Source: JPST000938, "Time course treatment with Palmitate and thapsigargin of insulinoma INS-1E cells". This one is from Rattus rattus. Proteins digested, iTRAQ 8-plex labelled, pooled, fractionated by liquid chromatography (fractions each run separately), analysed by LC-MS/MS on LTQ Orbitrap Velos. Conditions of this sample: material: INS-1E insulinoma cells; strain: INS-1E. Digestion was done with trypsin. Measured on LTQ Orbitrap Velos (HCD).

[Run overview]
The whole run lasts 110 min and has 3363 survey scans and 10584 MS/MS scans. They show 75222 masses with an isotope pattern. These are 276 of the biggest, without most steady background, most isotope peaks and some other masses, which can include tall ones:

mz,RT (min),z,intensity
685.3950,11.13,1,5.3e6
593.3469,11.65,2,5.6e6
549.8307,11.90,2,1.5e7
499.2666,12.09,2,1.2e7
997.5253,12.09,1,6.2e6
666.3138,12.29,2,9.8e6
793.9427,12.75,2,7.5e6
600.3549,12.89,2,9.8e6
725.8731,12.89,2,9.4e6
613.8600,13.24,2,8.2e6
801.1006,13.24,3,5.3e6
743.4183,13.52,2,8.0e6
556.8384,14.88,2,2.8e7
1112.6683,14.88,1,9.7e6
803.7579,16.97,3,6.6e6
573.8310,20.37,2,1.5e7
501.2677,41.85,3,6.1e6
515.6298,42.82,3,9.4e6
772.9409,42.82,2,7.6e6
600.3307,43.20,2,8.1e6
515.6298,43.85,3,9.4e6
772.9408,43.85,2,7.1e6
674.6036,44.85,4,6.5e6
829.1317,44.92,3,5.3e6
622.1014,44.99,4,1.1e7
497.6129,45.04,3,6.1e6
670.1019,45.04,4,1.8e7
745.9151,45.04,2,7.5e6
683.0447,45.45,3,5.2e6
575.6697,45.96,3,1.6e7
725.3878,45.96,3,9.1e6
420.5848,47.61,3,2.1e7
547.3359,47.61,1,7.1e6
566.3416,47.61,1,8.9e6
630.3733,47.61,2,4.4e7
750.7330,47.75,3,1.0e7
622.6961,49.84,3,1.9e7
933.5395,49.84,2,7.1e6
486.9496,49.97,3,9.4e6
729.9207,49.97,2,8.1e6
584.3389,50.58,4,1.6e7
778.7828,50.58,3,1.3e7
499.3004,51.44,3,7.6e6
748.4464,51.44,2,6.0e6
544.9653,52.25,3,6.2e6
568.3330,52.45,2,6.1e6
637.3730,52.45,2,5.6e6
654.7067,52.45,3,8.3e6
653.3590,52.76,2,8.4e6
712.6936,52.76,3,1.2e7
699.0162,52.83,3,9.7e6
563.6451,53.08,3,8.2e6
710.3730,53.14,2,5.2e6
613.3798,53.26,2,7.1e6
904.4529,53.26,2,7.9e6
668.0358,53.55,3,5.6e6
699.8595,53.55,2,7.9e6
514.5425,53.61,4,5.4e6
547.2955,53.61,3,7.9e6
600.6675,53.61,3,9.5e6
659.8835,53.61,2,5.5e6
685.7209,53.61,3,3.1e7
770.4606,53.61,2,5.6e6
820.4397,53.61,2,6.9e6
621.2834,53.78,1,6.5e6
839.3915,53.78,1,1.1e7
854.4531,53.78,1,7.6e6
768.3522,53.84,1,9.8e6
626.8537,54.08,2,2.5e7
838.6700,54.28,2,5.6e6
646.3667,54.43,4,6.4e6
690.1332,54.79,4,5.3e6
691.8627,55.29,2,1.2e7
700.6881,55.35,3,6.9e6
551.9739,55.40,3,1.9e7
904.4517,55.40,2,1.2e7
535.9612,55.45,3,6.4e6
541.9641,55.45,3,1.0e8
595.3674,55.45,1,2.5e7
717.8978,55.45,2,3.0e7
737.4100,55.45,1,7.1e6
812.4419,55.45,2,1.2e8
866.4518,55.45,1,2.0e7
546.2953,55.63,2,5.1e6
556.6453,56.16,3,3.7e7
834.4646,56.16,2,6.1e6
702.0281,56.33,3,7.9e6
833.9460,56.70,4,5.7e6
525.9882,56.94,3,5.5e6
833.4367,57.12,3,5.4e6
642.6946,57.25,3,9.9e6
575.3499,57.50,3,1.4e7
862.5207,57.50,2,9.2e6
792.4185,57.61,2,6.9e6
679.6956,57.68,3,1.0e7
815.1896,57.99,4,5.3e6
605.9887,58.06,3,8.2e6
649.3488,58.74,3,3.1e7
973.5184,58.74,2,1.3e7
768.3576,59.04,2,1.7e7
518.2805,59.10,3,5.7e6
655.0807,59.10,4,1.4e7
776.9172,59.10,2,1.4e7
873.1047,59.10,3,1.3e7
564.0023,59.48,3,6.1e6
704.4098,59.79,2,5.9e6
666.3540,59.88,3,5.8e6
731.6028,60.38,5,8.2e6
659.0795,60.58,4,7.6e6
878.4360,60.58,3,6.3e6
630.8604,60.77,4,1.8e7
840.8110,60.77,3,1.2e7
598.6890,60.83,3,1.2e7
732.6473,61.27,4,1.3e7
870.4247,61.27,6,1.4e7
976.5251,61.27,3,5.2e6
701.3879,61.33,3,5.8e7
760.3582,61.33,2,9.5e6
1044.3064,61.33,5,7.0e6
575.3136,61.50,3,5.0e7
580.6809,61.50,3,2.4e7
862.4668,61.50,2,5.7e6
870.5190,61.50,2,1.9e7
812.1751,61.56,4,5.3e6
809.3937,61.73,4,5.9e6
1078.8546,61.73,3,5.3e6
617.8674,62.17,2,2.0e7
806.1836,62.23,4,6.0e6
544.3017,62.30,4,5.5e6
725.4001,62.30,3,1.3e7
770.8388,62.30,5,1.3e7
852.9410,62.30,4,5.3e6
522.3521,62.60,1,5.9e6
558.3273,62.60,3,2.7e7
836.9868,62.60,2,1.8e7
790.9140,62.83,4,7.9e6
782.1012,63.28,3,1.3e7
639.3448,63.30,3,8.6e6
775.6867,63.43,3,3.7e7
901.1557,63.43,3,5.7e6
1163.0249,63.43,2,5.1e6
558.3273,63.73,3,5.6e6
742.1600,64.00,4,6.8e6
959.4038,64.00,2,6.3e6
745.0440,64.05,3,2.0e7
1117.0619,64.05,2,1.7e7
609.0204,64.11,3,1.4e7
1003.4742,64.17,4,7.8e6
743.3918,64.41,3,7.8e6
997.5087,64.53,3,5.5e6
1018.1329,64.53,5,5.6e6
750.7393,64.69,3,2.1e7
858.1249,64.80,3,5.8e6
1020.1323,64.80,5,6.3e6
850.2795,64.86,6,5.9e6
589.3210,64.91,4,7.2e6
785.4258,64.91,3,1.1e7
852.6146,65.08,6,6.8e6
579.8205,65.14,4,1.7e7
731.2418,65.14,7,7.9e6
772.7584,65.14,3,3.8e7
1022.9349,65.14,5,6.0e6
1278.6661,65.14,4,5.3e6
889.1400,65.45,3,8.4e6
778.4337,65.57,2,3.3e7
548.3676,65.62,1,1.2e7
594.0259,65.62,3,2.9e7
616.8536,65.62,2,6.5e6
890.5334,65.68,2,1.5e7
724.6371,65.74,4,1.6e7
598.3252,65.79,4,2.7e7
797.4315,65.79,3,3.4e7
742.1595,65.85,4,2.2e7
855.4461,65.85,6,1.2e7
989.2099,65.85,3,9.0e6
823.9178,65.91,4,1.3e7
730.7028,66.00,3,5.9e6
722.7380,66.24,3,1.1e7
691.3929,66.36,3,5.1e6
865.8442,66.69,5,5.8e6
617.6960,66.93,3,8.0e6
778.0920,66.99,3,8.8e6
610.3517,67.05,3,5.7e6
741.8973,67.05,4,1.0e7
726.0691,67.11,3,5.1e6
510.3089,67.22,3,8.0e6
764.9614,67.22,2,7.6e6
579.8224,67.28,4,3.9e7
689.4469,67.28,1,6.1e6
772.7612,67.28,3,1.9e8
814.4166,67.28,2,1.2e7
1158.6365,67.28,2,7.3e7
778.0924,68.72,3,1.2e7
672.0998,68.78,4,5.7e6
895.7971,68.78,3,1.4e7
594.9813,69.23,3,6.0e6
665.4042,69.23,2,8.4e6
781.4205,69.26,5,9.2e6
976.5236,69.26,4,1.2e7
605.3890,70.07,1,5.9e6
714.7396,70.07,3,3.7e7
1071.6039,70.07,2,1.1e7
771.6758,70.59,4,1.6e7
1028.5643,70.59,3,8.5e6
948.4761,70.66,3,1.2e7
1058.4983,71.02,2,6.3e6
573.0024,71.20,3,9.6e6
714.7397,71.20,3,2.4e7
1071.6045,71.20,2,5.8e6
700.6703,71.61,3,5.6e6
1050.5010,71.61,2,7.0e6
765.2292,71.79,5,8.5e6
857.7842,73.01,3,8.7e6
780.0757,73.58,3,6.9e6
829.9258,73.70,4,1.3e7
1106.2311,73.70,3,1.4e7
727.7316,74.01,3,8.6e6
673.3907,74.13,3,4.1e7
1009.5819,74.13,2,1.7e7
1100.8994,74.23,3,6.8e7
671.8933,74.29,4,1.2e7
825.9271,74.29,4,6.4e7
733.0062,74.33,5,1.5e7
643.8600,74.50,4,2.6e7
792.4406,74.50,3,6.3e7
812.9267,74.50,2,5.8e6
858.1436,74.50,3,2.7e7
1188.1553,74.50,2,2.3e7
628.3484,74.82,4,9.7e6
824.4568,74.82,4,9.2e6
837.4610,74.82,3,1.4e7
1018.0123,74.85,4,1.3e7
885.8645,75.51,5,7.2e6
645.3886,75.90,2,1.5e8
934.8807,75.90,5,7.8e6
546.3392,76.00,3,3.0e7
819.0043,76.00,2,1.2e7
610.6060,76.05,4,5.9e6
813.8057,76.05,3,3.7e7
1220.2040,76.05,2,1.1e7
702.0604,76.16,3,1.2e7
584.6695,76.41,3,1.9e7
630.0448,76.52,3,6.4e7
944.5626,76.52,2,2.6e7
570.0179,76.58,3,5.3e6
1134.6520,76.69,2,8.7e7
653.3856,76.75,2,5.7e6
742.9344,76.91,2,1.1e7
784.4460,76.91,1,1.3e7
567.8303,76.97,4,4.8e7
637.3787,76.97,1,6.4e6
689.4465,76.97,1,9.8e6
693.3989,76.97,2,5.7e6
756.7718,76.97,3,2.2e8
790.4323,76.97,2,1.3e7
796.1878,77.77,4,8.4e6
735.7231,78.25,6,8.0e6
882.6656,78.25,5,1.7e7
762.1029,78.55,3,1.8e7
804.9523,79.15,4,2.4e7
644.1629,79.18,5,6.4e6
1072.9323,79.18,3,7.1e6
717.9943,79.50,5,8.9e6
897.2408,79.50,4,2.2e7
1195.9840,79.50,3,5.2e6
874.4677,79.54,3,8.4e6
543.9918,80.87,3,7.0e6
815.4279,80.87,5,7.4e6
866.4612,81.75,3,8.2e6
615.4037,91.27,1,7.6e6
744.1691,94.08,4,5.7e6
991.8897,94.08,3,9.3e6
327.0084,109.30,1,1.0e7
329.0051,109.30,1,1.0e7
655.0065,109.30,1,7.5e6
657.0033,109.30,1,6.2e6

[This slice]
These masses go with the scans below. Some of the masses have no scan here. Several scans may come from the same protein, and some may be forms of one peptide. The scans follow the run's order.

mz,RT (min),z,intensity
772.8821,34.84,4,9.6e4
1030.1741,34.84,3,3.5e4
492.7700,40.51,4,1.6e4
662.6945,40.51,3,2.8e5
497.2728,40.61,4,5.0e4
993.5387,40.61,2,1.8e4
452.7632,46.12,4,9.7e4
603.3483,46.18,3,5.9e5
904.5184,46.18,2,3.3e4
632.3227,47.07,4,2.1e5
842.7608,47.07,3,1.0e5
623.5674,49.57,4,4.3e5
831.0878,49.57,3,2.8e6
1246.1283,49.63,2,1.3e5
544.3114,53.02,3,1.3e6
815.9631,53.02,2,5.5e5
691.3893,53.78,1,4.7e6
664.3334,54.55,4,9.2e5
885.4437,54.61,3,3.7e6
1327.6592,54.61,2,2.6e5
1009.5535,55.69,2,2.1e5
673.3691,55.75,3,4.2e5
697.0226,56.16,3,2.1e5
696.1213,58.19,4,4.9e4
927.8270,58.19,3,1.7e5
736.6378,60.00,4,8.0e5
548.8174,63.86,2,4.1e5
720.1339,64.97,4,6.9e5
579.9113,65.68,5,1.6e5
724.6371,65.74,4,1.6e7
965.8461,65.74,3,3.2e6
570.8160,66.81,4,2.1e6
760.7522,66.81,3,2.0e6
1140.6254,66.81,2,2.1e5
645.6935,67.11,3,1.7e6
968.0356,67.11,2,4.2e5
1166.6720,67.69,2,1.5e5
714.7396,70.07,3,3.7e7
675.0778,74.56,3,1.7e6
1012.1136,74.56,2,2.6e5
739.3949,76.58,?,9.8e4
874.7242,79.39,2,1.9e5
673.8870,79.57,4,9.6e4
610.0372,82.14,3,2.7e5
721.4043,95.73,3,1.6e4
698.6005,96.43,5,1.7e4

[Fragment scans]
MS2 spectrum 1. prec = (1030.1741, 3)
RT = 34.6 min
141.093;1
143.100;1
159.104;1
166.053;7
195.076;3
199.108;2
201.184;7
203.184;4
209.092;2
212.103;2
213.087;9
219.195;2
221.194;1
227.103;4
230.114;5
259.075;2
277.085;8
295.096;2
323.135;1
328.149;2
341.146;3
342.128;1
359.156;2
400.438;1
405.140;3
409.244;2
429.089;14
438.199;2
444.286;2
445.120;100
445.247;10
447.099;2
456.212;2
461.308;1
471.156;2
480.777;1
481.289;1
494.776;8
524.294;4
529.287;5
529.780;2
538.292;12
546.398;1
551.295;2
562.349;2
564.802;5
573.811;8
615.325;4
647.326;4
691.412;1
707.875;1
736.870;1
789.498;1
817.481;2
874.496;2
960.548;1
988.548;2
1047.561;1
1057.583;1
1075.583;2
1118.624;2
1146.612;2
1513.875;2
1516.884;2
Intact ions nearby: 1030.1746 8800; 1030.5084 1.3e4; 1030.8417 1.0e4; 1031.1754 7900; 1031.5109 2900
Proposed peptides:
1. (itraq8)-RLNEGNSAM(ox)ANGIEK(itraq8)EPETQEM(ox) | good, 90%
Ion assignments: y1 166.05; y2-H2O 277.09; y2 295.10; internal PET 328.15; y3-CH4SO 359.16; y3-H2O 405.14; b4(2+) 409.24; internal PETQ 456.21; b1 461.31; b6(2+) 494.78; b7-H2O(2+) 529.29; b7-NH3(2+) 529.78; b7(2+) 538.29; a2 546.40; b8-H2O(2+) 564.80; b8(2+) 573.81; b9(2+) 647.33; b4 817.48; b5 874.50; a6 960.55; b6 988.55; b7-H2O 1057.58; b7 1075.58; a8 1118.62; b8 1146.61

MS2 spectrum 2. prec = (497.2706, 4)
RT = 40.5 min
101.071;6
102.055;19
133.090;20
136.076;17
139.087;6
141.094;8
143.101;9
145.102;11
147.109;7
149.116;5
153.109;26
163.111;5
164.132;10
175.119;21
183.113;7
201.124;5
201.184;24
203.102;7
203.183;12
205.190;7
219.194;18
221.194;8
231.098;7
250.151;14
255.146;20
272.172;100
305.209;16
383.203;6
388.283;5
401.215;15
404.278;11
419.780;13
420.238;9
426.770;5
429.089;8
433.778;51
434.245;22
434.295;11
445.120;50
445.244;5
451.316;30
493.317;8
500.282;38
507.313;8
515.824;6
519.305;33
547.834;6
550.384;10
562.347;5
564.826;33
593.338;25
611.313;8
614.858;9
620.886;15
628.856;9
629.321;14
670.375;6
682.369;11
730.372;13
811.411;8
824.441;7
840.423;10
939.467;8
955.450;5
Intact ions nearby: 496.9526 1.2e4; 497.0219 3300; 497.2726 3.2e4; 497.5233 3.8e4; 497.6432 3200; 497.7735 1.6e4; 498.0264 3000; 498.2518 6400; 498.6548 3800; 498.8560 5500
Proposed peptides:
1. (itraq8)-EK(itraq8)FDGATEVEPR | good, 90%
Ion assignments: imm E 102.06; y1 175.12; internal TE-CO 203.10; internal TE 231.10; y2-NH3 255.15; y2 272.17; cleaved tag 305.21; y3-H2O 383.20; y3 401.22; b2(2+) 433.78; b1 434.25; y4 500.28; b3(2+) 507.31; b4(2+) 564.83; b5(2+) 593.34; y5-H2O 611.31; b6(2+) 628.86; y5 629.32; b7-H2O(2+) 670.38; y6 730.37; y8-H2O 840.42; y9-H2O 955.45

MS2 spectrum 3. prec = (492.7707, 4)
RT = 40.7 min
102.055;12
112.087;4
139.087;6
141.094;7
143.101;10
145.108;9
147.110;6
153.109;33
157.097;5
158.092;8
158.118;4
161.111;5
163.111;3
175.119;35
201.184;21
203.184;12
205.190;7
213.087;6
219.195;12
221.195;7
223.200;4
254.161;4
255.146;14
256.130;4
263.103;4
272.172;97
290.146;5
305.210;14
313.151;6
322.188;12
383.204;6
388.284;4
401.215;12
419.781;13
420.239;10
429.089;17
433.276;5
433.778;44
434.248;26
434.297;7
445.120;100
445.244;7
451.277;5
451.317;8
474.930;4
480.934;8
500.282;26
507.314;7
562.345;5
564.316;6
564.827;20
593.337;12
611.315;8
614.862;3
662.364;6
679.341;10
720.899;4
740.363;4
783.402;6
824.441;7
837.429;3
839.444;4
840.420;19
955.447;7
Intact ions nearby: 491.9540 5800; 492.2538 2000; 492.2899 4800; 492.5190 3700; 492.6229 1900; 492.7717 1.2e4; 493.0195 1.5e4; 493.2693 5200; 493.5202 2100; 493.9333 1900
Proposed peptides:
1. (itraq8)-EK(itraq8)FDGAT(-h2o)EVEPR | tentative, 50%
2. (itraq8)-EK(itraq8)FDGATE(-h2o)VEPR | tentative, 40%
The peaks do not settle the modification site.
Ion assignments (top candidate): imm E 102.06; imm R-NH3 112.09; y1-NH3 158.09; y1 175.12; internal T(-h2o)E 213.09; y2-H2O 254.16; y2-NH3 255.15; internal FD 263.10; y2 272.17; cleaved tag 305.21; y3-H2O 383.20; y3 401.22; b2(2+) 433.78; b1 434.25; y4 500.28; b3(2+) 507.31; b4(2+) 564.83; b5(2+) 593.34; y5-H2O 611.32; y7 783.40; y8 840.42; y9 955.45

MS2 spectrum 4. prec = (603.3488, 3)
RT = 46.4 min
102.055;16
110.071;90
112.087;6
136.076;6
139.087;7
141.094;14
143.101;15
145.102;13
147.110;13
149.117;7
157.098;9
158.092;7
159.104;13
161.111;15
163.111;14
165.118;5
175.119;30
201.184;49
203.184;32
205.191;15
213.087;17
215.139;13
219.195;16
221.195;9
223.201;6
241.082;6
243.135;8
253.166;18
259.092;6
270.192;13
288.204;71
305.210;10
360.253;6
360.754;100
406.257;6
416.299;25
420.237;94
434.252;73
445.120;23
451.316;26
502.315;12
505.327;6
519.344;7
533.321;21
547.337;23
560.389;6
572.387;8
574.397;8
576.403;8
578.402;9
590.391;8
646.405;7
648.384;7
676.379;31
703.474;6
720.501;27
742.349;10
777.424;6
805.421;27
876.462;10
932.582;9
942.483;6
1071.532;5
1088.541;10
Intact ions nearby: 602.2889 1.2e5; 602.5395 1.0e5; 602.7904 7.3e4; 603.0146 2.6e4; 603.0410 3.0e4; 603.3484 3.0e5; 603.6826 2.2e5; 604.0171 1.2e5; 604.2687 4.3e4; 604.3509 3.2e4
Proposed peptides:
1. (itraq8)-ELEEAPDIRK(itraq8) | firm, 99%
Ion assignments: imm E 102.06; imm R-NH3 112.09; cleaved tag 305.21; y3(2+) 360.75; a1 406.26; b1 434.25; y1 451.32; y6(2+) 502.32; a2 519.34; b2 547.34; y2-NH3 590.39; a3 648.38; b3 676.38; y3-NH3 703.47; y3 720.50; a4 777.42; b4 805.42; b5 876.46; y5 932.58; b7 1088.54

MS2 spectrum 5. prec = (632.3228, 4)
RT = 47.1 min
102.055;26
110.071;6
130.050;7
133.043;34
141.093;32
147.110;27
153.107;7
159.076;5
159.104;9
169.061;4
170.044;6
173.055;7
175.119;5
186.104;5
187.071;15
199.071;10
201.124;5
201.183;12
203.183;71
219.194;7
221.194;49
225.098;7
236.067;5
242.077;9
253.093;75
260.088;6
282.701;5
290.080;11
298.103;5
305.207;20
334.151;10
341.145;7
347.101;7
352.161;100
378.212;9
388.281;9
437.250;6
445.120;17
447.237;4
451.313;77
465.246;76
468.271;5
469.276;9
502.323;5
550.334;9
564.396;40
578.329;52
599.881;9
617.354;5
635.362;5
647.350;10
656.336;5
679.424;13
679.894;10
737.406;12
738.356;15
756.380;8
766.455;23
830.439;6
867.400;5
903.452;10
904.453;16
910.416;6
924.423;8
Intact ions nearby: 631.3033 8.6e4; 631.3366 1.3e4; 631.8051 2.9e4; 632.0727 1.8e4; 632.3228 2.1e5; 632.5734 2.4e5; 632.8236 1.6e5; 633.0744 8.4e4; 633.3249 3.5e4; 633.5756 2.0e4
Proposed peptides:
1. DHVLLC(cam)EGEDC(cam)K(itraq8)SDLK(itraq8) | firm, 99%
Ion assignments: imm E 102.06; imm H 110.07; imm C(cam) 133.04; internal EG-CO 159.08; internal EG-H2O 169.06; internal EG 187.07; a2 225.10; b2 253.09; y2(2+) 282.70; internal C(cam)E 290.08; cleaved tag 305.21; b3-H2O 334.15; internal C(cam)EG 347.10; b3 352.16; a4 437.25; b4-H2O 447.24; y1 451.31; b4 465.25; a5 550.33; y2 564.40; b5 578.33; y5(2+) 599.88; internal K(itraq8)SD-H2O 617.35; internal K(itraq8)SD 635.36; y3 679.42; y6(2+) 679.89; y7(2+) 737.41; b6 738.36; y4 766.46; y9(2+) 830.44; b7 867.40; b8 924.42

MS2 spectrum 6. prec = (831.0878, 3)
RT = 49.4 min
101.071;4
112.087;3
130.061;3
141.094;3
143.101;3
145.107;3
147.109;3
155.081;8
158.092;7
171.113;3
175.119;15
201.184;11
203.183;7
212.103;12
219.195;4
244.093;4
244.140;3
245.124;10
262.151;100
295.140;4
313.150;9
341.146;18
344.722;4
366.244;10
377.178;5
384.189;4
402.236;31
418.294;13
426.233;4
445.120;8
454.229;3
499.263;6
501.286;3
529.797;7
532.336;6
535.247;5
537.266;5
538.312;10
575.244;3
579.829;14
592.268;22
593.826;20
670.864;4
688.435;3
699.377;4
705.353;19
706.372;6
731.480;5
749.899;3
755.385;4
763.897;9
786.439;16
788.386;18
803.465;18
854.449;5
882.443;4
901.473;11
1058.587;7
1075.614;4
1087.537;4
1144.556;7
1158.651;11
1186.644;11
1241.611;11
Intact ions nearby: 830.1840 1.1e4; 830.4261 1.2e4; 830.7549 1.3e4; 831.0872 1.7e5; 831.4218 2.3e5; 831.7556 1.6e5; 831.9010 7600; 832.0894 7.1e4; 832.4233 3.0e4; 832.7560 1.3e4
Proposed peptides:
1. (itraq8)-LNRDPTGQPGGELM(ox)LGGTDSR | firm, 98%
Ion assignments: imm Q 101.07; imm R-NH3 112.09; internal PG 155.08; y1-NH3 158.09; internal LG 171.11; y1 175.12; internal PGG 212.10; internal GGE 244.09; y2-H2O 244.14; y2-NH3 245.12; y2 262.15; internal PGGE 341.15; b3(2+) 344.72; y3 377.18; internal PTGQ 384.19; b4(2+) 402.24; b1 418.29; internal PGGEL 454.23; b6(2+) 501.29; b7(2+) 529.80; b2 532.34; y5 535.25; y6-NH3 575.24; y6 592.27; b8(2+) 593.83; b10(2+) 670.86; b3 688.44; b11(2+) 699.38; y7 705.35; b12-NH3(2+) 755.39; b12(2+) 763.90; b4-NH3 786.44; y8-CH4SO 788.39; b4 803.47; y9-CH4SO 901.47; b7 1058.59; y11-CH4SO 1087.54; y12-CH4SO 1144.56; a8 1158.65; b8 1186.64; y13-CH4SO 1241.61

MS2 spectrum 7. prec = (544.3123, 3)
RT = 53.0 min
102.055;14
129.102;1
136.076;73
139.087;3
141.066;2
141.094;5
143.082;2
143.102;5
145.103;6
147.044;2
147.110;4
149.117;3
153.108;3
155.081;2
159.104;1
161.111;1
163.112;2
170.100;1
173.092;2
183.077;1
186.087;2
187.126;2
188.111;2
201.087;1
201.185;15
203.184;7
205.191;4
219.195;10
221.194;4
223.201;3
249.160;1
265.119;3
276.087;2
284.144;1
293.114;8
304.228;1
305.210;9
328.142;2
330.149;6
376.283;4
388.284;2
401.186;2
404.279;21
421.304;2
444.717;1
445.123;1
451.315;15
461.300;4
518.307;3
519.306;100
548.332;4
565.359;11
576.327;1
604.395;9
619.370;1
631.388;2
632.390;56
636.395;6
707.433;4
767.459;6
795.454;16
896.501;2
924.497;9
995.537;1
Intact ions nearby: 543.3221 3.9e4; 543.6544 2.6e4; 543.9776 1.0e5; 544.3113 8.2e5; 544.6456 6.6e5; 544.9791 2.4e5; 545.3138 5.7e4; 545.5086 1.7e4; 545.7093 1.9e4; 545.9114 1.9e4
Proposed peptides:
1. (itraq8)-VDLYEAANK(itraq8) | firm, 99%
Ion assignments: imm E 102.06; imm Y 136.08; internal AA 143.08; internal EA-CO 173.09; internal EA-H2O 183.08; internal AN 186.09; internal EA 201.09; internal YE-CO 265.12; internal YE 293.11; cleaved tag 305.21; a1 376.28; b1 404.28; y1 451.32; b2 519.31; y2-NH3 548.33; y2 565.36; a3 604.40; y3-NH3 619.37; b3 632.39; y3 636.40; y4 707.43; a4 767.46; b4 795.45; a5 896.50; b5 924.50; b6 995.54

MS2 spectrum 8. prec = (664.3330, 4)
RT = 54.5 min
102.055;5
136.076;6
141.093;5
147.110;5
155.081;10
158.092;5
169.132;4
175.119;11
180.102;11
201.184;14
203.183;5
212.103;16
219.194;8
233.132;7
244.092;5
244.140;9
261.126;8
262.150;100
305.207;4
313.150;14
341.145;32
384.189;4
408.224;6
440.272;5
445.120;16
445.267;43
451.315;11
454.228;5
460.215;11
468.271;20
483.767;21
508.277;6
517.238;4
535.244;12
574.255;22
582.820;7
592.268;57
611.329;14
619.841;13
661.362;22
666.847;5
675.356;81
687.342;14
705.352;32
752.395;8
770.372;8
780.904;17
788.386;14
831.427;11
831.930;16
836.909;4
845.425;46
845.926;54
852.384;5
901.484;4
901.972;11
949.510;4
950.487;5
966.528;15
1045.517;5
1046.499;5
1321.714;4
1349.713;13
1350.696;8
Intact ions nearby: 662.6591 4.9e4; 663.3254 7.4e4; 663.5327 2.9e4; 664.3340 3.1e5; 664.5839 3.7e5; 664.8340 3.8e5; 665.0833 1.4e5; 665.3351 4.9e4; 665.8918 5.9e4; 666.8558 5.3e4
Relative to scan 6, the neutral mass is about 163.06 Da heavier. Shared peaks include scan 6's y1, y2, y5, y6 and y7. Moved by the same mass, divided by the ion's charge: scan 6's b4 to 966.53 (b5 here), b4(2+) to 483.77 (b5(2+) here), b6(2+) to 582.82 (b7(2+) here), b7(2+) to 611.33 (b8(2+) here), b8 to 1349.71 (b9 here).
Proposed peptides:
1. (itraq8)-YLNRDPTGQPGGELM(ox)LGGTDSR | firm, 99%
Ion assignments: imm E 102.06; imm Y 136.08; internal PG 155.08; y1-NH3 158.09; y1 175.12; internal PGG 212.10; internal LM(ox)-CO 233.13; internal GGE 244.09; y2-H2O 244.14; internal LM(ox) 261.13; y2 262.15; cleaved tag 305.21; internal PGGE 341.15; internal PTGQ 384.19; a1 440.27; internal PGGEL 454.23; y4-H2O 460.22; b1 468.27; b5(2+) 483.77; y5-H2O 517.24; y5 535.24; y6-H2O 574.26; b7(2+) 582.82; y6 592.27; b8(2+) 611.33; b9-NH3(2+) 666.85; b9(2+) 675.36; y7-H2O 687.34; y7 705.35; b11(2+) 752.40; b12(2+) 780.90; y8-CH4SO 788.39; b13-NH3(2+) 836.91; b13(2+) 845.43; b13(2+) isotope 845.93; y8 852.38; y9-CH4SO 901.48; b14(2+) 901.97; b5-NH3 949.51; b5 966.53; a9 1321.71; b9 1349.71; b9 isotope 1350.70

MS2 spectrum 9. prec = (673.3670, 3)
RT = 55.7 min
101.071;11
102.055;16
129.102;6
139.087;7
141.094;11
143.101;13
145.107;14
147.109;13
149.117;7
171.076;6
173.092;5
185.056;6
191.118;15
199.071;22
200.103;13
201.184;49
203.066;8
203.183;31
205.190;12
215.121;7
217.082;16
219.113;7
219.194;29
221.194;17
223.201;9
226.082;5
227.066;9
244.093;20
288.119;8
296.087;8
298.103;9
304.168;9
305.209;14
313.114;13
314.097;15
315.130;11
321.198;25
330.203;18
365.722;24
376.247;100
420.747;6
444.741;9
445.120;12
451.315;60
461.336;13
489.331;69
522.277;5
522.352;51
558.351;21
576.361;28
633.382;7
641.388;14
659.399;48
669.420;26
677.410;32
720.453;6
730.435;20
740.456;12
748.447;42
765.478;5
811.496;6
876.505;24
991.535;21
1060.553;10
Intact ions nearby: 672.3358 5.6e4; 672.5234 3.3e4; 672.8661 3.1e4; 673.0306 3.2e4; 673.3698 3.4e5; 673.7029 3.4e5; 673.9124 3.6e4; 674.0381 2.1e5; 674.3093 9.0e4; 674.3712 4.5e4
Proposed peptides:
1. (itraq8)-ALSTAQDSEAAFAK(itraq8) | good, 90%
Ion assignments: imm Q 101.07; imm E 102.06; internal TA 173.09; internal DS-H2O 185.06; internal AF-CO 191.12; internal SE-H2O 199.07; internal AQ 200.10; internal DS 203.07; internal SE 217.08; internal AF 219.11; internal QD 244.09; internal SEA 288.12; cleaved tag 305.21; internal AQD 315.13; b1 376.25; y1 451.32; a2 461.34; b2 489.33; y2 522.35; b3-H2O 558.35; b3 576.36; b4-H2O 659.40; y3 669.42; b4 677.41; a5 720.45; b5-H2O 730.44; y4 740.46; b5 748.45; y5 811.50; b6 876.51; b7 991.54; b8-H2O 1060.55

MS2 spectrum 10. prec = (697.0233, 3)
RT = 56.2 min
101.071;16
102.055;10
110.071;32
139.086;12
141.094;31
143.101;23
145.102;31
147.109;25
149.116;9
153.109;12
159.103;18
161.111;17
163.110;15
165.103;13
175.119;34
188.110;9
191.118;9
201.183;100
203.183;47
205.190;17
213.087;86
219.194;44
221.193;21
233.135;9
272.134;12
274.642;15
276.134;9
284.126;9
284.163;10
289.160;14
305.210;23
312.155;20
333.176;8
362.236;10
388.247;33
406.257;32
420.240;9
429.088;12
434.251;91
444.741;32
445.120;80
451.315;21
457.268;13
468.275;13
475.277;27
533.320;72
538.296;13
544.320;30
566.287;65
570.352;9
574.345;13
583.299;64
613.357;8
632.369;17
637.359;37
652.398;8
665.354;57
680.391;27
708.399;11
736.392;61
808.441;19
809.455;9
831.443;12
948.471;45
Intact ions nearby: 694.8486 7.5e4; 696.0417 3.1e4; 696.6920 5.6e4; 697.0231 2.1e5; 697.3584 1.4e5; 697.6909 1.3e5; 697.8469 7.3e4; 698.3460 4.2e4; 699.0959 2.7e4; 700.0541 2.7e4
Proposed peptides: no peptide assigned

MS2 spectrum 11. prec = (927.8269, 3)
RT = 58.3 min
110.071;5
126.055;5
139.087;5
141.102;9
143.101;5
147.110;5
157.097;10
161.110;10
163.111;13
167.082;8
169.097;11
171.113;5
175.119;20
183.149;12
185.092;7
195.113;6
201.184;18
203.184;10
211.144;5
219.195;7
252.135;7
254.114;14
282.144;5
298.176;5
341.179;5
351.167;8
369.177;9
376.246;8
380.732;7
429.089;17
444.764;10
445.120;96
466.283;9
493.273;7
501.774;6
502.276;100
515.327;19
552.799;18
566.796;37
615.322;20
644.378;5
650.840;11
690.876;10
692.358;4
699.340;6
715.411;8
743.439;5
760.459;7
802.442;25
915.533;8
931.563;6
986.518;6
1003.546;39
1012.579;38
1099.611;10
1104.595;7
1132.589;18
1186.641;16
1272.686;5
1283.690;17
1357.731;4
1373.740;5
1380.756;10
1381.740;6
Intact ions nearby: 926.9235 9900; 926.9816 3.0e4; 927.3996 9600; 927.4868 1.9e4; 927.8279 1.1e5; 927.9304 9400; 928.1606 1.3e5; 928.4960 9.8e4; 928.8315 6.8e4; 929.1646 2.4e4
Proposed peptides:
1. (itraq8)-ARVEQDEPATPPSSPLSAEQLVR | firm, 99%
Ion assignments: internal PA-CO 141.10; internal PS-CO 157.10; internal PS-H2O 167.08; internal PA 169.10; y1 175.12; internal PL-CO 183.15; internal PS 185.09; internal PP 195.11; internal PL 211.14; internal PPS 282.14; internal SPL 298.18; internal PPSS 369.18; b1 376.25; b4(2+) 380.73; b5(2+) 444.76; b6-H2O(2+) 493.27; b6(2+) 502.28; y4 515.33; b7(2+) 566.80; b8(2+) 615.32; y5 644.38; b9(2+) 650.84; y13(2+) 690.88; b10-H2O(2+) 692.36; y6 715.41; b4-NH3 743.44; b4 760.46; y7 802.44; y8 915.53; b6-NH3 986.52; b6 1003.55; y9 1012.58; y10 1099.61; a7 1104.60; b7 1132.59; y11 1186.64; y12 1283.69; y13 1380.76; y13 isotope 1381.74

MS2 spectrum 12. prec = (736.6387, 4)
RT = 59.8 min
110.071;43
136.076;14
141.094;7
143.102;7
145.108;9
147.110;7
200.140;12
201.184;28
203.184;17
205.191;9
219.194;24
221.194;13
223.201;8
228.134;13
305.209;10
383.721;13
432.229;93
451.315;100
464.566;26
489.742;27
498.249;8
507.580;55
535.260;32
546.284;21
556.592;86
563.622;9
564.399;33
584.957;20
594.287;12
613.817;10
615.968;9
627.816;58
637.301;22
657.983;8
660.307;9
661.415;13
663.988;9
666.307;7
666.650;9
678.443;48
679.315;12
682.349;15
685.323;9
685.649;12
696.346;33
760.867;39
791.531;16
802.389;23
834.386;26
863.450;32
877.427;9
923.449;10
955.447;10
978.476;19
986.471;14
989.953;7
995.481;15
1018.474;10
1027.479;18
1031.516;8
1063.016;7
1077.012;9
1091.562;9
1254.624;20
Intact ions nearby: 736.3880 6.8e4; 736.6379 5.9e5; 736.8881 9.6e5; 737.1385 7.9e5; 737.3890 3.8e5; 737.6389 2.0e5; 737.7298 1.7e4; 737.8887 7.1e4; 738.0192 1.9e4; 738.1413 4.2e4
Proposed peptides:
1. (itraq8)-TREGN(deam)DLYHEM(ox)IESGVINLK(itraq8) | firm, 98%
Ion assignments: imm H 110.07; imm Y 136.08; internal IN-CO 200.14; internal IN 228.13; cleaved tag 305.21; b5(2+) 432.23; y1 451.32; b9(3+) 464.57; b6(2+) 489.74; b10(3+) 507.58; b7(2+) 546.28; b11(3+) 556.59; y2 564.40; b12(3+) 594.29; b8(2+) 627.82; b13(3+) 637.30; y3-NH3 661.42; b14(3+) 666.31; b14(3+) isotope 666.65; y3 678.44; b15(3+) 685.32; b15(3+) isotope 685.65; b9(2+) 696.35; b10(2+) 760.87; y4 791.53; b11(2+) 834.39; b5 863.45; b13(2+) 955.45; b6 978.48; b14-H2O(2+) 989.95; b15-H2O(2+) 1018.47; b15(2+) 1027.48; b16(2+) 1077.01; b7 1091.56; b8 1254.62

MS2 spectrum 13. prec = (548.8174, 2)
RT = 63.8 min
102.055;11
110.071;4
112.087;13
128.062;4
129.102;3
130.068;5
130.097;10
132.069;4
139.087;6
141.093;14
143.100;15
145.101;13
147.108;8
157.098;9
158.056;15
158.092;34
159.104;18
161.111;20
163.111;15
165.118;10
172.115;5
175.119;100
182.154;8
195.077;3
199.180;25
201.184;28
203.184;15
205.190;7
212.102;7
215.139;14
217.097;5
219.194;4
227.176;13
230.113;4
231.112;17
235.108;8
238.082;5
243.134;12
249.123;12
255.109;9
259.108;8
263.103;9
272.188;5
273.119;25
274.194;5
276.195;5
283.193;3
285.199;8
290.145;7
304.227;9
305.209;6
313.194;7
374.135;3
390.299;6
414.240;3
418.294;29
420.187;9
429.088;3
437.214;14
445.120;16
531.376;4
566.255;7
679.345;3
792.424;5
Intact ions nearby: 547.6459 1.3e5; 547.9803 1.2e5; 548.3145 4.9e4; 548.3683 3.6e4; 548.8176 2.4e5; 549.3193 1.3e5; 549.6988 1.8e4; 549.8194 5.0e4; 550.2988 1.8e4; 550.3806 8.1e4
Proposed peptides: none found

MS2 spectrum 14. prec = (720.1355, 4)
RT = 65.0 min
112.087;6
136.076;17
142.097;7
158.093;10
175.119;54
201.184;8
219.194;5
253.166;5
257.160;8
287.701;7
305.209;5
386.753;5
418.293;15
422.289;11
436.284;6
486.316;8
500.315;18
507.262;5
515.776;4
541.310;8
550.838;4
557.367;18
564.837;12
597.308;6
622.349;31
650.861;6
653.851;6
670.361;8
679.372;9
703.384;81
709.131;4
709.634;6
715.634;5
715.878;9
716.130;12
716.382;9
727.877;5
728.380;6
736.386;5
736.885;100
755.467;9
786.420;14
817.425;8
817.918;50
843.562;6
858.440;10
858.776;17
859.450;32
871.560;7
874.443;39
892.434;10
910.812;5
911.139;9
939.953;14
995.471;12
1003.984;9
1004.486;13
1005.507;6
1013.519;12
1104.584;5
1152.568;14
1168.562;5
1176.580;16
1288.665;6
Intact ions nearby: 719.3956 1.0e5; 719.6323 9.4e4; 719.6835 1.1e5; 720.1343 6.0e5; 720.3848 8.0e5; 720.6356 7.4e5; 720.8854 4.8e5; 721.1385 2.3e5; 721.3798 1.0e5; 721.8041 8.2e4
Proposed peptides:
1. (itraq8)-IRPTVQEDGGDVIYRGFED(-h2o)GIVR | fair, 80%
2. (itraq8)-IRPTVQEDGGDVIYRGFE(-h2o)DGIVR | speculative, 5%
The peaks do not settle the modification site.
Ion assignments (top candidate): imm R-NH3 112.09; imm Y 136.08; y1-NH3 158.09; y1 175.12; y2-NH3 257.16; b2(2+) 287.70; cleaved tag 305.21; b4(2+) 386.75; b1 418.29; b5(2+) 436.28; b6(2+) 500.32; y9-NH3(2+) 507.26; y9(2+) 515.78; y5 541.31; b2-NH3 557.37; b7(2+) 564.84; y10(2+) 597.31; b8(2+) 622.35; b9(2+) 650.86; y11(2+) 653.85; b10(2+) 679.37; y12(2+) 703.38; parent-H2O(4+) 715.63; parent-NH3(4+) 715.88; parent-NH3(4+) isotope 716.13; parent-NH3(4+) 2nd isotope 716.38; b11-H2O(2+) 727.88; b11-NH3(2+) 728.38; b11(2+) 736.89; b4-NH3 755.47; b12(2+) 786.42; y7 817.43; y15(2+) 817.92; a5 843.56; b5 871.56; y8 874.44; y17(2+) 939.95; y18-NH3(2+) 995.47; y18(2+) 1003.98; y18(2+) isotope 1004.49; y9-NH3 1013.52; b17(2+) 1104.58; y21(2+) 1152.57; y10-NH3 1176.58

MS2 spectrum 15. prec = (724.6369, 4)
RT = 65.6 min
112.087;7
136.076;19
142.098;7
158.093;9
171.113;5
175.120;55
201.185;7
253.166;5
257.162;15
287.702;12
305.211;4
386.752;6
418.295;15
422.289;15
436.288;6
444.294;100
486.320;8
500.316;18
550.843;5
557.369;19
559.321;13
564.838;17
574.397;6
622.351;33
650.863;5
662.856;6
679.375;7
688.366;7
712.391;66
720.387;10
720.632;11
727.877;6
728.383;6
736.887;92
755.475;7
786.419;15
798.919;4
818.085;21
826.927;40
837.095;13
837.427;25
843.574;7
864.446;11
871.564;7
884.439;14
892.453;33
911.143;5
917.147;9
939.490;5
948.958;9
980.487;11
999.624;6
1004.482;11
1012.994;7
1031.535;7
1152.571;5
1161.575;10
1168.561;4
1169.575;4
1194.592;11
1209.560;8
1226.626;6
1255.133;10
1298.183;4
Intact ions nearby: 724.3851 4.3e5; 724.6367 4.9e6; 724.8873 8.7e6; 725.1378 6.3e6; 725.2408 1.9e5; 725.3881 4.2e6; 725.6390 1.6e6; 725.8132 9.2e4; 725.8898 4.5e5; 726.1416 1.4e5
Proposed peptides:
1. (itraq8)-IRPTVQEDGGDVIYRGFEDGIVR | firm, 99%
Ion assignments: imm R-NH3 112.09; imm Y 136.08; y1-NH3 158.09; internal GI 171.11; y1 175.12; y2-NH3 257.16; b2(2+) 287.70; cleaved tag 305.21; b4(2+) 386.75; b1 418.30; b5(2+) 436.29; y4 444.29; b6(2+) 500.32; b2-NH3 557.37; y5 559.32; b7(2+) 564.84; b2 574.40; b8(2+) 622.35; b9(2+) 650.86; y11(2+) 662.86; b10(2+) 679.38; y6 688.37; y12(2+) 712.39; parent-NH3(4+) 720.39; parent-NH3(4+) isotope 720.63; b11-H2O(2+) 727.88; b11-NH3(2+) 728.38; b11(2+) 736.89; b4-NH3 755.48; b12(2+) 786.42; b19(3+) 818.09; y15(2+) 826.93; b20(3+) 837.10; b20(3+) isotope 837.43; a5 843.57; b5 871.56; y16(2+) 884.44; y8 892.45; y17(2+) 948.96; b6 999.62; y18-NH3(2+) 1004.48; y18(2+) 1012.99; y9-NH3 1031.54; y21-H2O(2+) 1152.57; y21(2+) 1161.58; y10-NH3 1194.59; b19(2+) 1226.63; b20(2+) 1255.13

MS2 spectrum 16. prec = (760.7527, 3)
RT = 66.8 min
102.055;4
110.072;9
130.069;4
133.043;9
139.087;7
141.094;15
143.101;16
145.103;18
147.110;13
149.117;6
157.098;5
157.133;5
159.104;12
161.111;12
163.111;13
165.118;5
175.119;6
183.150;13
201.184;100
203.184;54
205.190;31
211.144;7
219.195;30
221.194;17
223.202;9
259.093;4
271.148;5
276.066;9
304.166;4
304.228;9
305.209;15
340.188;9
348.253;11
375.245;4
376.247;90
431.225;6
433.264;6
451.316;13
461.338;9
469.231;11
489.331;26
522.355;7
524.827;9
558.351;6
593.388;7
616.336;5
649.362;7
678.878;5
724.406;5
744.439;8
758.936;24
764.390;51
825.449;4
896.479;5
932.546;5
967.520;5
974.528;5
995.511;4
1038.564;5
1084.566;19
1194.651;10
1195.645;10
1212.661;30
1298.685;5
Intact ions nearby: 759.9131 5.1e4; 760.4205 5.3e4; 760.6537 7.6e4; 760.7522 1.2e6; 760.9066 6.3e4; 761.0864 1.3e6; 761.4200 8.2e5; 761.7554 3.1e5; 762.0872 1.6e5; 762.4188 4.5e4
Proposed peptides:
1. (itraq8)-ALC(cam)DPLEEVREAAAK(itraq8) | firm, 99%
Ion assignments: imm E 102.06; imm C(cam) 133.04; cleaved tag 305.21; internal PLE 340.19; a1 348.25; b1 376.25; y1 451.32; a2 461.34; internal PLEE 469.23; b2 489.33; y2 522.36; y7(2+) 524.83; y3 593.39; b3 649.36; internal PLEEVR 724.41; y11(2+) 758.94; b4 764.39; y13(2+) 896.48; y6-NH3 932.55; b6 974.53

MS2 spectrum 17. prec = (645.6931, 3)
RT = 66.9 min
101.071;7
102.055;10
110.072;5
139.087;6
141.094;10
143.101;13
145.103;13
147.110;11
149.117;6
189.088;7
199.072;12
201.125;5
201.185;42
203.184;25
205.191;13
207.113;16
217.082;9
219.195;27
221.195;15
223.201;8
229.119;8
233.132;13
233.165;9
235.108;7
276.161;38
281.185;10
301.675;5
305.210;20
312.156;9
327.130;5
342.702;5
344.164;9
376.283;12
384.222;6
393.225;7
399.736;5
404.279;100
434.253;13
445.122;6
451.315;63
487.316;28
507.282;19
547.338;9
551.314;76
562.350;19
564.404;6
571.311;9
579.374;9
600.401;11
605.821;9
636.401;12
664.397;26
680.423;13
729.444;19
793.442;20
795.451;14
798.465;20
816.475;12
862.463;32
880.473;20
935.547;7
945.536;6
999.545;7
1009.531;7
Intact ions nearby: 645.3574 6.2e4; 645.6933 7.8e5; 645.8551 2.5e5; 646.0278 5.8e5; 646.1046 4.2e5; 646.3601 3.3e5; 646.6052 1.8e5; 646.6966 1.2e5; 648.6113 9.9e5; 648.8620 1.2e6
Proposed peptides:
1. (itraq8)-VM(ox)LESFIDTQK(itraq8) | firm, 99%
Ion assignments: imm Q 101.07; imm E 102.06; internal ES-CO 189.09; internal ES-H2O 199.07; internal ID-CO 201.13; internal SF-CO 207.11; internal ES 217.08; internal ID 229.12; internal SF 235.11; cleaved tag 305.21; a1 376.28; b1 404.28; y1 451.32; b2-CH4SO 487.32; b2 551.31; y2-NH3 562.35; y2 579.37; b3-CH4SO 600.40; a3 636.40; b3 664.40; y3 680.42; b4-CH4SO 729.44; b4 793.44; y4 795.45; b5-CH4SO 816.48; b5-H2O 862.46; b5 880.47; b6-H2O 1009.53

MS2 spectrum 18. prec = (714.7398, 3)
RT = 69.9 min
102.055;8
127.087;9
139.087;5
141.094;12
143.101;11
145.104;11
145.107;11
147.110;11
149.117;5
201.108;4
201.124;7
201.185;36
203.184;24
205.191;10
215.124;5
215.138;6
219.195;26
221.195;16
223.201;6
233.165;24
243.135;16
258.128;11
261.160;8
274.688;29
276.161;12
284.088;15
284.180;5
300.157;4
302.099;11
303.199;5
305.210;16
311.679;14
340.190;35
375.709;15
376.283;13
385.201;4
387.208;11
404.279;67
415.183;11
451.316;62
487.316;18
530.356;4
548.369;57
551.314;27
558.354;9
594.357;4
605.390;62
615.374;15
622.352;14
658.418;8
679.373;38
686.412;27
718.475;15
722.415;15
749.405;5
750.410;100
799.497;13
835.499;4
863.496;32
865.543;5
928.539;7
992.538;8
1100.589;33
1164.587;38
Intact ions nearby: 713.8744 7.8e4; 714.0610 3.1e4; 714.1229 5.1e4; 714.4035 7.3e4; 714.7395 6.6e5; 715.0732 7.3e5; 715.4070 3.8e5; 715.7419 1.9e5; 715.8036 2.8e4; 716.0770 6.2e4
Proposed peptides:
1. (itraq8)-VM(ox)AGALEGDLFIGPK(itraq8) | tentative, 60%
2. (itraq8)-VM(ox)AGALEGDIFIGPK(itraq8) | speculative, 35%
Mass alone cannot separate the I and L versions.
Ion assignments (top candidate): imm E 102.06; internal LE-CO 215.14; internal LF-CO 233.17; internal LE 243.14; internal LF 261.16; y2(2+) 274.69; internal EGD-H2O 284.09; internal LEG 300.16; internal EGD 302.10; y3(2+) 303.20; cleaved tag 305.21; a1 376.28; b1 404.28; internal LEGD 415.18; y1 451.32; b2-CH4SO 487.32; y2-H2O 530.36; y2 548.37; b2 551.31; b3-CH4SO 558.35; a3 594.36; y3 605.39; b4-CH4SO 615.37; b3 622.35; b4 679.37; b5-CH4SO 686.41; y4 718.48; a5 722.42; b5 750.41; b6-CH4SO 799.50; a6 835.50; b6 863.50; y5 865.54; b7-CH4SO 928.54; b7 992.54; b9-CH4SO 1100.59; b9 1164.59

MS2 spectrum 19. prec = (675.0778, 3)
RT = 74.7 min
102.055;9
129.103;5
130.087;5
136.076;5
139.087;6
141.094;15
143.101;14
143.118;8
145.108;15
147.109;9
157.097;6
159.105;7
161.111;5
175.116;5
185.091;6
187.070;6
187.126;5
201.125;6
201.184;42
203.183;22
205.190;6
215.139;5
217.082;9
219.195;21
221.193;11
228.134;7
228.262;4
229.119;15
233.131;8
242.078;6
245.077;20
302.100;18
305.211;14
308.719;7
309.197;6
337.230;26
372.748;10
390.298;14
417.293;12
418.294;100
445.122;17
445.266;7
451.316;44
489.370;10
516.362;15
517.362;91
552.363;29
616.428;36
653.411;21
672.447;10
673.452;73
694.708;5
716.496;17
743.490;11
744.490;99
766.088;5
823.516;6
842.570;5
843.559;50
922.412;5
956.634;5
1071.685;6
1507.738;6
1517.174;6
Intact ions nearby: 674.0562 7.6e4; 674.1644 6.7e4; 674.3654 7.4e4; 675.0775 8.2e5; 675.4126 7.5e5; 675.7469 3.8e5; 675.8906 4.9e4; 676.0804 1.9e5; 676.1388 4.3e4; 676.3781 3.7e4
Proposed peptides:
1. (itraq8)-LVVGAVIDEGLTTK(itraq8) | firm, 99%
Ion assignments: imm E 102.06; internal VG-CO 129.10; internal VG 157.10; internal EG 187.07; internal ID-CO 201.13; internal LT 215.14; internal DE-CO 217.08; internal VGA 228.13; internal ID 229.12; internal DE 245.08; internal DEG 302.10; cleaved tag 305.21; a1 390.30; b1 418.29; y1 451.32; a2 489.37; b2 517.36; y2 552.36; b3 616.43; y3 653.41; b4 673.45; a5 716.50; b5 744.49; y5 823.52; b6 843.56; b7 956.63

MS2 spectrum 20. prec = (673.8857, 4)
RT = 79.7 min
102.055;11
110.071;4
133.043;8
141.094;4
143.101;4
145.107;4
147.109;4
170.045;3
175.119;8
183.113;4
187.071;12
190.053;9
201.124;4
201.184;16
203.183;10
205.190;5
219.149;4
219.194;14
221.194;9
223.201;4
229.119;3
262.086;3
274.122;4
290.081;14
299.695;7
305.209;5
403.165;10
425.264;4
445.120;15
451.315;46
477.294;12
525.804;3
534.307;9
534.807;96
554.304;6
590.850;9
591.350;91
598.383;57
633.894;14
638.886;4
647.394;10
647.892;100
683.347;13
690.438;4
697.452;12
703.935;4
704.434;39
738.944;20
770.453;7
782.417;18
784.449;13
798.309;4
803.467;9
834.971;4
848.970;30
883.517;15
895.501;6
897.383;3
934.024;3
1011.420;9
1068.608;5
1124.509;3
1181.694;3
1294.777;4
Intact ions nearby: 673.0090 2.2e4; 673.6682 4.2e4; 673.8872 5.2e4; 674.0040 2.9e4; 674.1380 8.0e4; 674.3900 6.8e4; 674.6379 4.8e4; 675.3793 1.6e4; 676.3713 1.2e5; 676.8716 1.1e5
Proposed peptides:
1. (itraq8)-TK(itraq8)DDIIIC(cam)EIGEVFK(itraq8) | firm, 99%
Ion assignments: imm E 102.06; imm C(cam) 133.04; internal GE 187.07; internal DI-CO 201.12; internal DI 229.12; internal C(cam)E-CO 262.09; internal IC(cam) 274.12; internal C(cam)E 290.08; y2(2+) 299.70; cleaved tag 305.21; internal IC(cam)E 403.17; y1 451.32; b3(2+) 477.29; b4-H2O(2+) 525.80; b4(2+) 534.81; b5(2+) 591.35; y2 598.38; b6-H2O(2+) 638.89; b6(2+) 647.89; y3 697.45; b7(2+) 704.43; b8(2+) 784.45; b9(2+) 848.97; y5 883.52; b11(2+) 934.02; b4 1068.61; b5 1181.69; b6 1294.78

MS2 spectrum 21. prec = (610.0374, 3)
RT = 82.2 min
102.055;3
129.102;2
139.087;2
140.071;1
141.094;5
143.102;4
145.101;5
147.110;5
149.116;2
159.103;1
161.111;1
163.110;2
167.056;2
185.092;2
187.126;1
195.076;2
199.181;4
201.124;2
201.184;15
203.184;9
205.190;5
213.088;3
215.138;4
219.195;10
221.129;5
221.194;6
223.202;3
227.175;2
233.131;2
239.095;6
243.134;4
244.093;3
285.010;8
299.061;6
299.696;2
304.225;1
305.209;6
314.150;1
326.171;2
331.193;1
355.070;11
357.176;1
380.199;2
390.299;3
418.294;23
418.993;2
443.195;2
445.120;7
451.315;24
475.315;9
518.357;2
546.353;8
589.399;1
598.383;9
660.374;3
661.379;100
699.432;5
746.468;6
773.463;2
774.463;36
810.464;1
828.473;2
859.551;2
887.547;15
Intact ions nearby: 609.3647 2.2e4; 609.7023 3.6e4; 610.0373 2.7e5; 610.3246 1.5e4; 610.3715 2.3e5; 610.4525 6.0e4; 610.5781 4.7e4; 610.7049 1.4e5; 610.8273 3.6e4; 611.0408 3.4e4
Proposed peptides:
1. (itraq8)-LGADILLETFK(itraq8) | firm, 99%
Ion assignments: imm E 102.06; internal IL-CO 199.18; internal LE-CO 215.14; internal IL 227.18; internal LE 243.13; internal GAD 244.09; y2(2+) 299.70; cleaved tag 305.21; internal GADI 357.18; a1 390.30; b1 418.29; y1 451.32; b2 475.32; a3 518.36; b3 546.35; y2 598.38; b4 661.38; y3 699.43; a5 746.47; b5 774.46; y4-H2O 810.46; y4 828.47; a6 859.55; b6 887.55

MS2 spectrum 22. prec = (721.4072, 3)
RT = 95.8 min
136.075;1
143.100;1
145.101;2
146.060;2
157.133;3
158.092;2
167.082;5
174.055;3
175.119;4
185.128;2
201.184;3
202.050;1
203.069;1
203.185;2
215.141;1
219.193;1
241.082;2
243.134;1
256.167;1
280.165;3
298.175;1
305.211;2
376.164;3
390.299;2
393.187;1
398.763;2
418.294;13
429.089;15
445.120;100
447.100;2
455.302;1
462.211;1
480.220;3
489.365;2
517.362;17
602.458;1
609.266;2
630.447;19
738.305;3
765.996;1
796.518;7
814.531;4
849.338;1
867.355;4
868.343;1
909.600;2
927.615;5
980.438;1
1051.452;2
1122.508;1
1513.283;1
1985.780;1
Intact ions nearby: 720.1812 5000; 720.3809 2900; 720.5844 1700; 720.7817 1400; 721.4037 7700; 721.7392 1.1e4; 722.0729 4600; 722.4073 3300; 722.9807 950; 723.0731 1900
Proposed peptides:
1. (itraq8)-LVLPSLLAALEEESW(diox)R | good, 90%
Ion assignments: y1-NH3 158.09; y1 175.12; internal LAA 256.17; internal LPS-H2O 280.17; internal LPS 298.18; cleaved tag 305.21; y2-NH3 376.16; a1 390.30; y2 393.19; b1 418.29; y3-H2O 462.21; y3 480.22; a2 489.37; b2 517.36; a3 602.46; y4 609.27; b3 630.45; y5 738.31; b5-H2O 796.52; b5 814.53; y6-H2O 849.34; y6 867.36; b6-H2O 909.60; b6 927.62; y7 980.44; y8 1051.45; y9 1122.51

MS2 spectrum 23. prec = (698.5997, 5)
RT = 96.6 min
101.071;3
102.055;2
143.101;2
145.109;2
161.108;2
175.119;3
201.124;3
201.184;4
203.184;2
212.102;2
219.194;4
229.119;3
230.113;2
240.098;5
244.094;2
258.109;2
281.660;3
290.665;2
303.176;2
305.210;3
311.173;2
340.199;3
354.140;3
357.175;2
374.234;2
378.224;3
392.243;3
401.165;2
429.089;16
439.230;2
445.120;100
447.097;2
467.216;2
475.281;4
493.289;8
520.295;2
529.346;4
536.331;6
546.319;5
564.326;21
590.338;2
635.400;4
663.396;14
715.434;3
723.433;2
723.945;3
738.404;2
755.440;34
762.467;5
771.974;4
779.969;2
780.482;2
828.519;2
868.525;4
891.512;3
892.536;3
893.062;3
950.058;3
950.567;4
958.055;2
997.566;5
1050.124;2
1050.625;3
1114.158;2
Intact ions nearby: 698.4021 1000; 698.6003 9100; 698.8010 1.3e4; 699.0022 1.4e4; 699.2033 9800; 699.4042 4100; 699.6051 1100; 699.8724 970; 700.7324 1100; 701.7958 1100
Proposed peptides: no confident match

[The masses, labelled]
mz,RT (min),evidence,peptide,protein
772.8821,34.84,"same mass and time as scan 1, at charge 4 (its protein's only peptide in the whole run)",(itraq8)-RLNEGNSAM(ox)ANGIEK(itraq8)EPETQEM(ox),Septin9 (rests on one peptide)
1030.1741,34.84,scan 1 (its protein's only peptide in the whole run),(itraq8)-RLNEGNSAM(ox)ANGIEK(itraq8)EPETQEM(ox),Septin9 (rests on one peptide)
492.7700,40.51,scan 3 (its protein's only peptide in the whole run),(itraq8)-EK(itraq8)FDGAT(-h2o)EVEPR (site uncertain),Wnt4 (rests on one peptide)
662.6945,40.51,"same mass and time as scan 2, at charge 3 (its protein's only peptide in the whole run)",(itraq8)-EK(itraq8)FDGATEVEPR,Wnt4 (rests on one peptide)
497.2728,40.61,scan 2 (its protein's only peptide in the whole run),(itraq8)-EK(itraq8)FDGATEVEPR,Wnt4 (rests on one peptide)
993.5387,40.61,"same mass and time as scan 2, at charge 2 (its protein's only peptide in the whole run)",(itraq8)-EK(itraq8)FDGATEVEPR,Wnt4 (rests on one peptide)
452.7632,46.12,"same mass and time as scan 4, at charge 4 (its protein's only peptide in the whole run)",(itraq8)-ELEEAPDIRK(itraq8),Ctdp1 (rests on one peptide)
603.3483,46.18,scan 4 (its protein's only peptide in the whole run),(itraq8)-ELEEAPDIRK(itraq8),Ctdp1 (rests on one peptide)
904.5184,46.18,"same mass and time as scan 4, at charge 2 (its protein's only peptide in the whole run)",(itraq8)-ELEEAPDIRK(itraq8),Ctdp1 (rests on one peptide)
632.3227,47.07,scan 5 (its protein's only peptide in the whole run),DHVLLC(cam)EGEDC(cam)K(itraq8)SDLK(itraq8),Jpt2 (rests on one peptide)
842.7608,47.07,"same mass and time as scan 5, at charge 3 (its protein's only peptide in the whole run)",DHVLLC(cam)EGEDC(cam)K(itraq8)SDLK(itraq8),Jpt2 (rests on one peptide)
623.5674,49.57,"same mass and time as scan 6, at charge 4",(itraq8)-LNRDPTGQPGGELM(ox)LGGTDSR,Ctsd
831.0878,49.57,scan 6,(itraq8)-LNRDPTGQPGGELM(ox)LGGTDSR,Ctsd
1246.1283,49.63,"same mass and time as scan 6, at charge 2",(itraq8)-LNRDPTGQPGGELM(ox)LGGTDSR,Ctsd
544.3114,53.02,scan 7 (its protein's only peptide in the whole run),(itraq8)-VDLYEAANK(itraq8),Ptges2 (rests on one peptide)
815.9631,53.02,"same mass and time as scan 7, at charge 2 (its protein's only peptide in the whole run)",(itraq8)-VDLYEAANK(itraq8),Ptges2 (rests on one peptide)
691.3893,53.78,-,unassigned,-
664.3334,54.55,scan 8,(itraq8)-YLNRDPTGQPGGELM(ox)LGGTDSR,Ctsd
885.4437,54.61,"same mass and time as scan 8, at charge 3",(itraq8)-YLNRDPTGQPGGELM(ox)LGGTDSR,Ctsd
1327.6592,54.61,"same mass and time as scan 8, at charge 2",(itraq8)-YLNRDPTGQPGGELM(ox)LGGTDSR,Ctsd
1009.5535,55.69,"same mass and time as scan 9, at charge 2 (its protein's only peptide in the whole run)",(itraq8)-ALSTAQDSEAAFAK(itraq8),Terf2 (rests on one peptide)
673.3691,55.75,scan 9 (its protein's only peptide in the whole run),(itraq8)-ALSTAQDSEAAFAK(itraq8),Terf2 (rests on one peptide)
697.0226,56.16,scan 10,unassigned,-
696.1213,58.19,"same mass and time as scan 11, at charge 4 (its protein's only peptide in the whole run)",(itraq8)-ARVEQDEPATPPSSPLSAEQLVR,Ung (rests on one peptide)
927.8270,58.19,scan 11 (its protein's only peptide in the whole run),(itraq8)-ARVEQDEPATPPSSPLSAEQLVR,Ung (rests on one peptide)
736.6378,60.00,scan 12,(itraq8)-TREGN(deam)DLYHEM(ox)IESGVINLK(itraq8),Atp5f1b
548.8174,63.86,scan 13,unassigned,-
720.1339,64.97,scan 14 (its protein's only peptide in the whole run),(itraq8)-IRPTVQEDGGDVIYRGFED(-h2o)GIVR (site uncertain),Nfu1 (rests on one peptide)
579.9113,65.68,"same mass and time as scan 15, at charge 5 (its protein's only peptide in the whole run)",(itraq8)-IRPTVQEDGGDVIYRGFEDGIVR,Nfu1 (rests on one peptide)
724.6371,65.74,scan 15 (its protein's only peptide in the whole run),(itraq8)-IRPTVQEDGGDVIYRGFEDGIVR,Nfu1 (rests on one peptide)
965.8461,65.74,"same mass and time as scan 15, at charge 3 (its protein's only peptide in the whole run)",(itraq8)-IRPTVQEDGGDVIYRGFEDGIVR,Nfu1 (rests on one peptide)
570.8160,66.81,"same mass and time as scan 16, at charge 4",(itraq8)-ALC(cam)DPLEEVREAAAK(itraq8),Gcn1
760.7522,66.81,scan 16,(itraq8)-ALC(cam)DPLEEVREAAAK(itraq8),Gcn1
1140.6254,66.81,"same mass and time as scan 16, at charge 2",(itraq8)-ALC(cam)DPLEEVREAAAK(itraq8),Gcn1
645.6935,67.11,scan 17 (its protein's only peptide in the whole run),(itraq8)-VM(ox)LESFIDTQK(itraq8),Mcm2 (rests on one peptide)
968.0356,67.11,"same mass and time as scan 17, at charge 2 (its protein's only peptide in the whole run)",(itraq8)-VM(ox)LESFIDTQK(itraq8),Mcm2 (rests on one peptide)
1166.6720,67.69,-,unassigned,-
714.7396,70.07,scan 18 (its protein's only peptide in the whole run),(itraq8)-VM(ox)AGALEGDLFIGPK(itraq8) (I or L uncertain),Actr1b (rests on one peptide)
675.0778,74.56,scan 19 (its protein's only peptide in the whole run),(itraq8)-LVVGAVIDEGLTTK(itraq8),C1h11orf98 (rests on one peptide)
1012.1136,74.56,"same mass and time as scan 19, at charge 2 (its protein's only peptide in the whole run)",(itraq8)-LVVGAVIDEGLTTK(itraq8),C1h11orf98 (rests on one peptide)
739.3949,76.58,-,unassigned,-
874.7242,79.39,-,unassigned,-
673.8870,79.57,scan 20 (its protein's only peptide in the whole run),(itraq8)-TK(itraq8)DDIIIC(cam)EIGEVFK(itraq8),Samm50 (rests on one peptide)
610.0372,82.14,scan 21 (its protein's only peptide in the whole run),(itraq8)-LGADILLETFK(itraq8),Fanci (rests on one peptide)
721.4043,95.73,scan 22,(itraq8)-LVLPSLLAALEEESW(diox)R,Gcn1
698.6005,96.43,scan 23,unassigned,-

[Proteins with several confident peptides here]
- Scans 6 and 8: 2 peptides of Cathepsin D (Ctsd, P24268, Rattus norvegicus). These scans cover residues 227-248 of its 407 residues.
- Scans 16 and 22: 2 peptides of Stalled ribosome sensor GCN1 (Gcn1, F1LRI5, Rattus norvegicus). These scans cover residues 1497-1512 and 2013-2027 of its 2671 residues.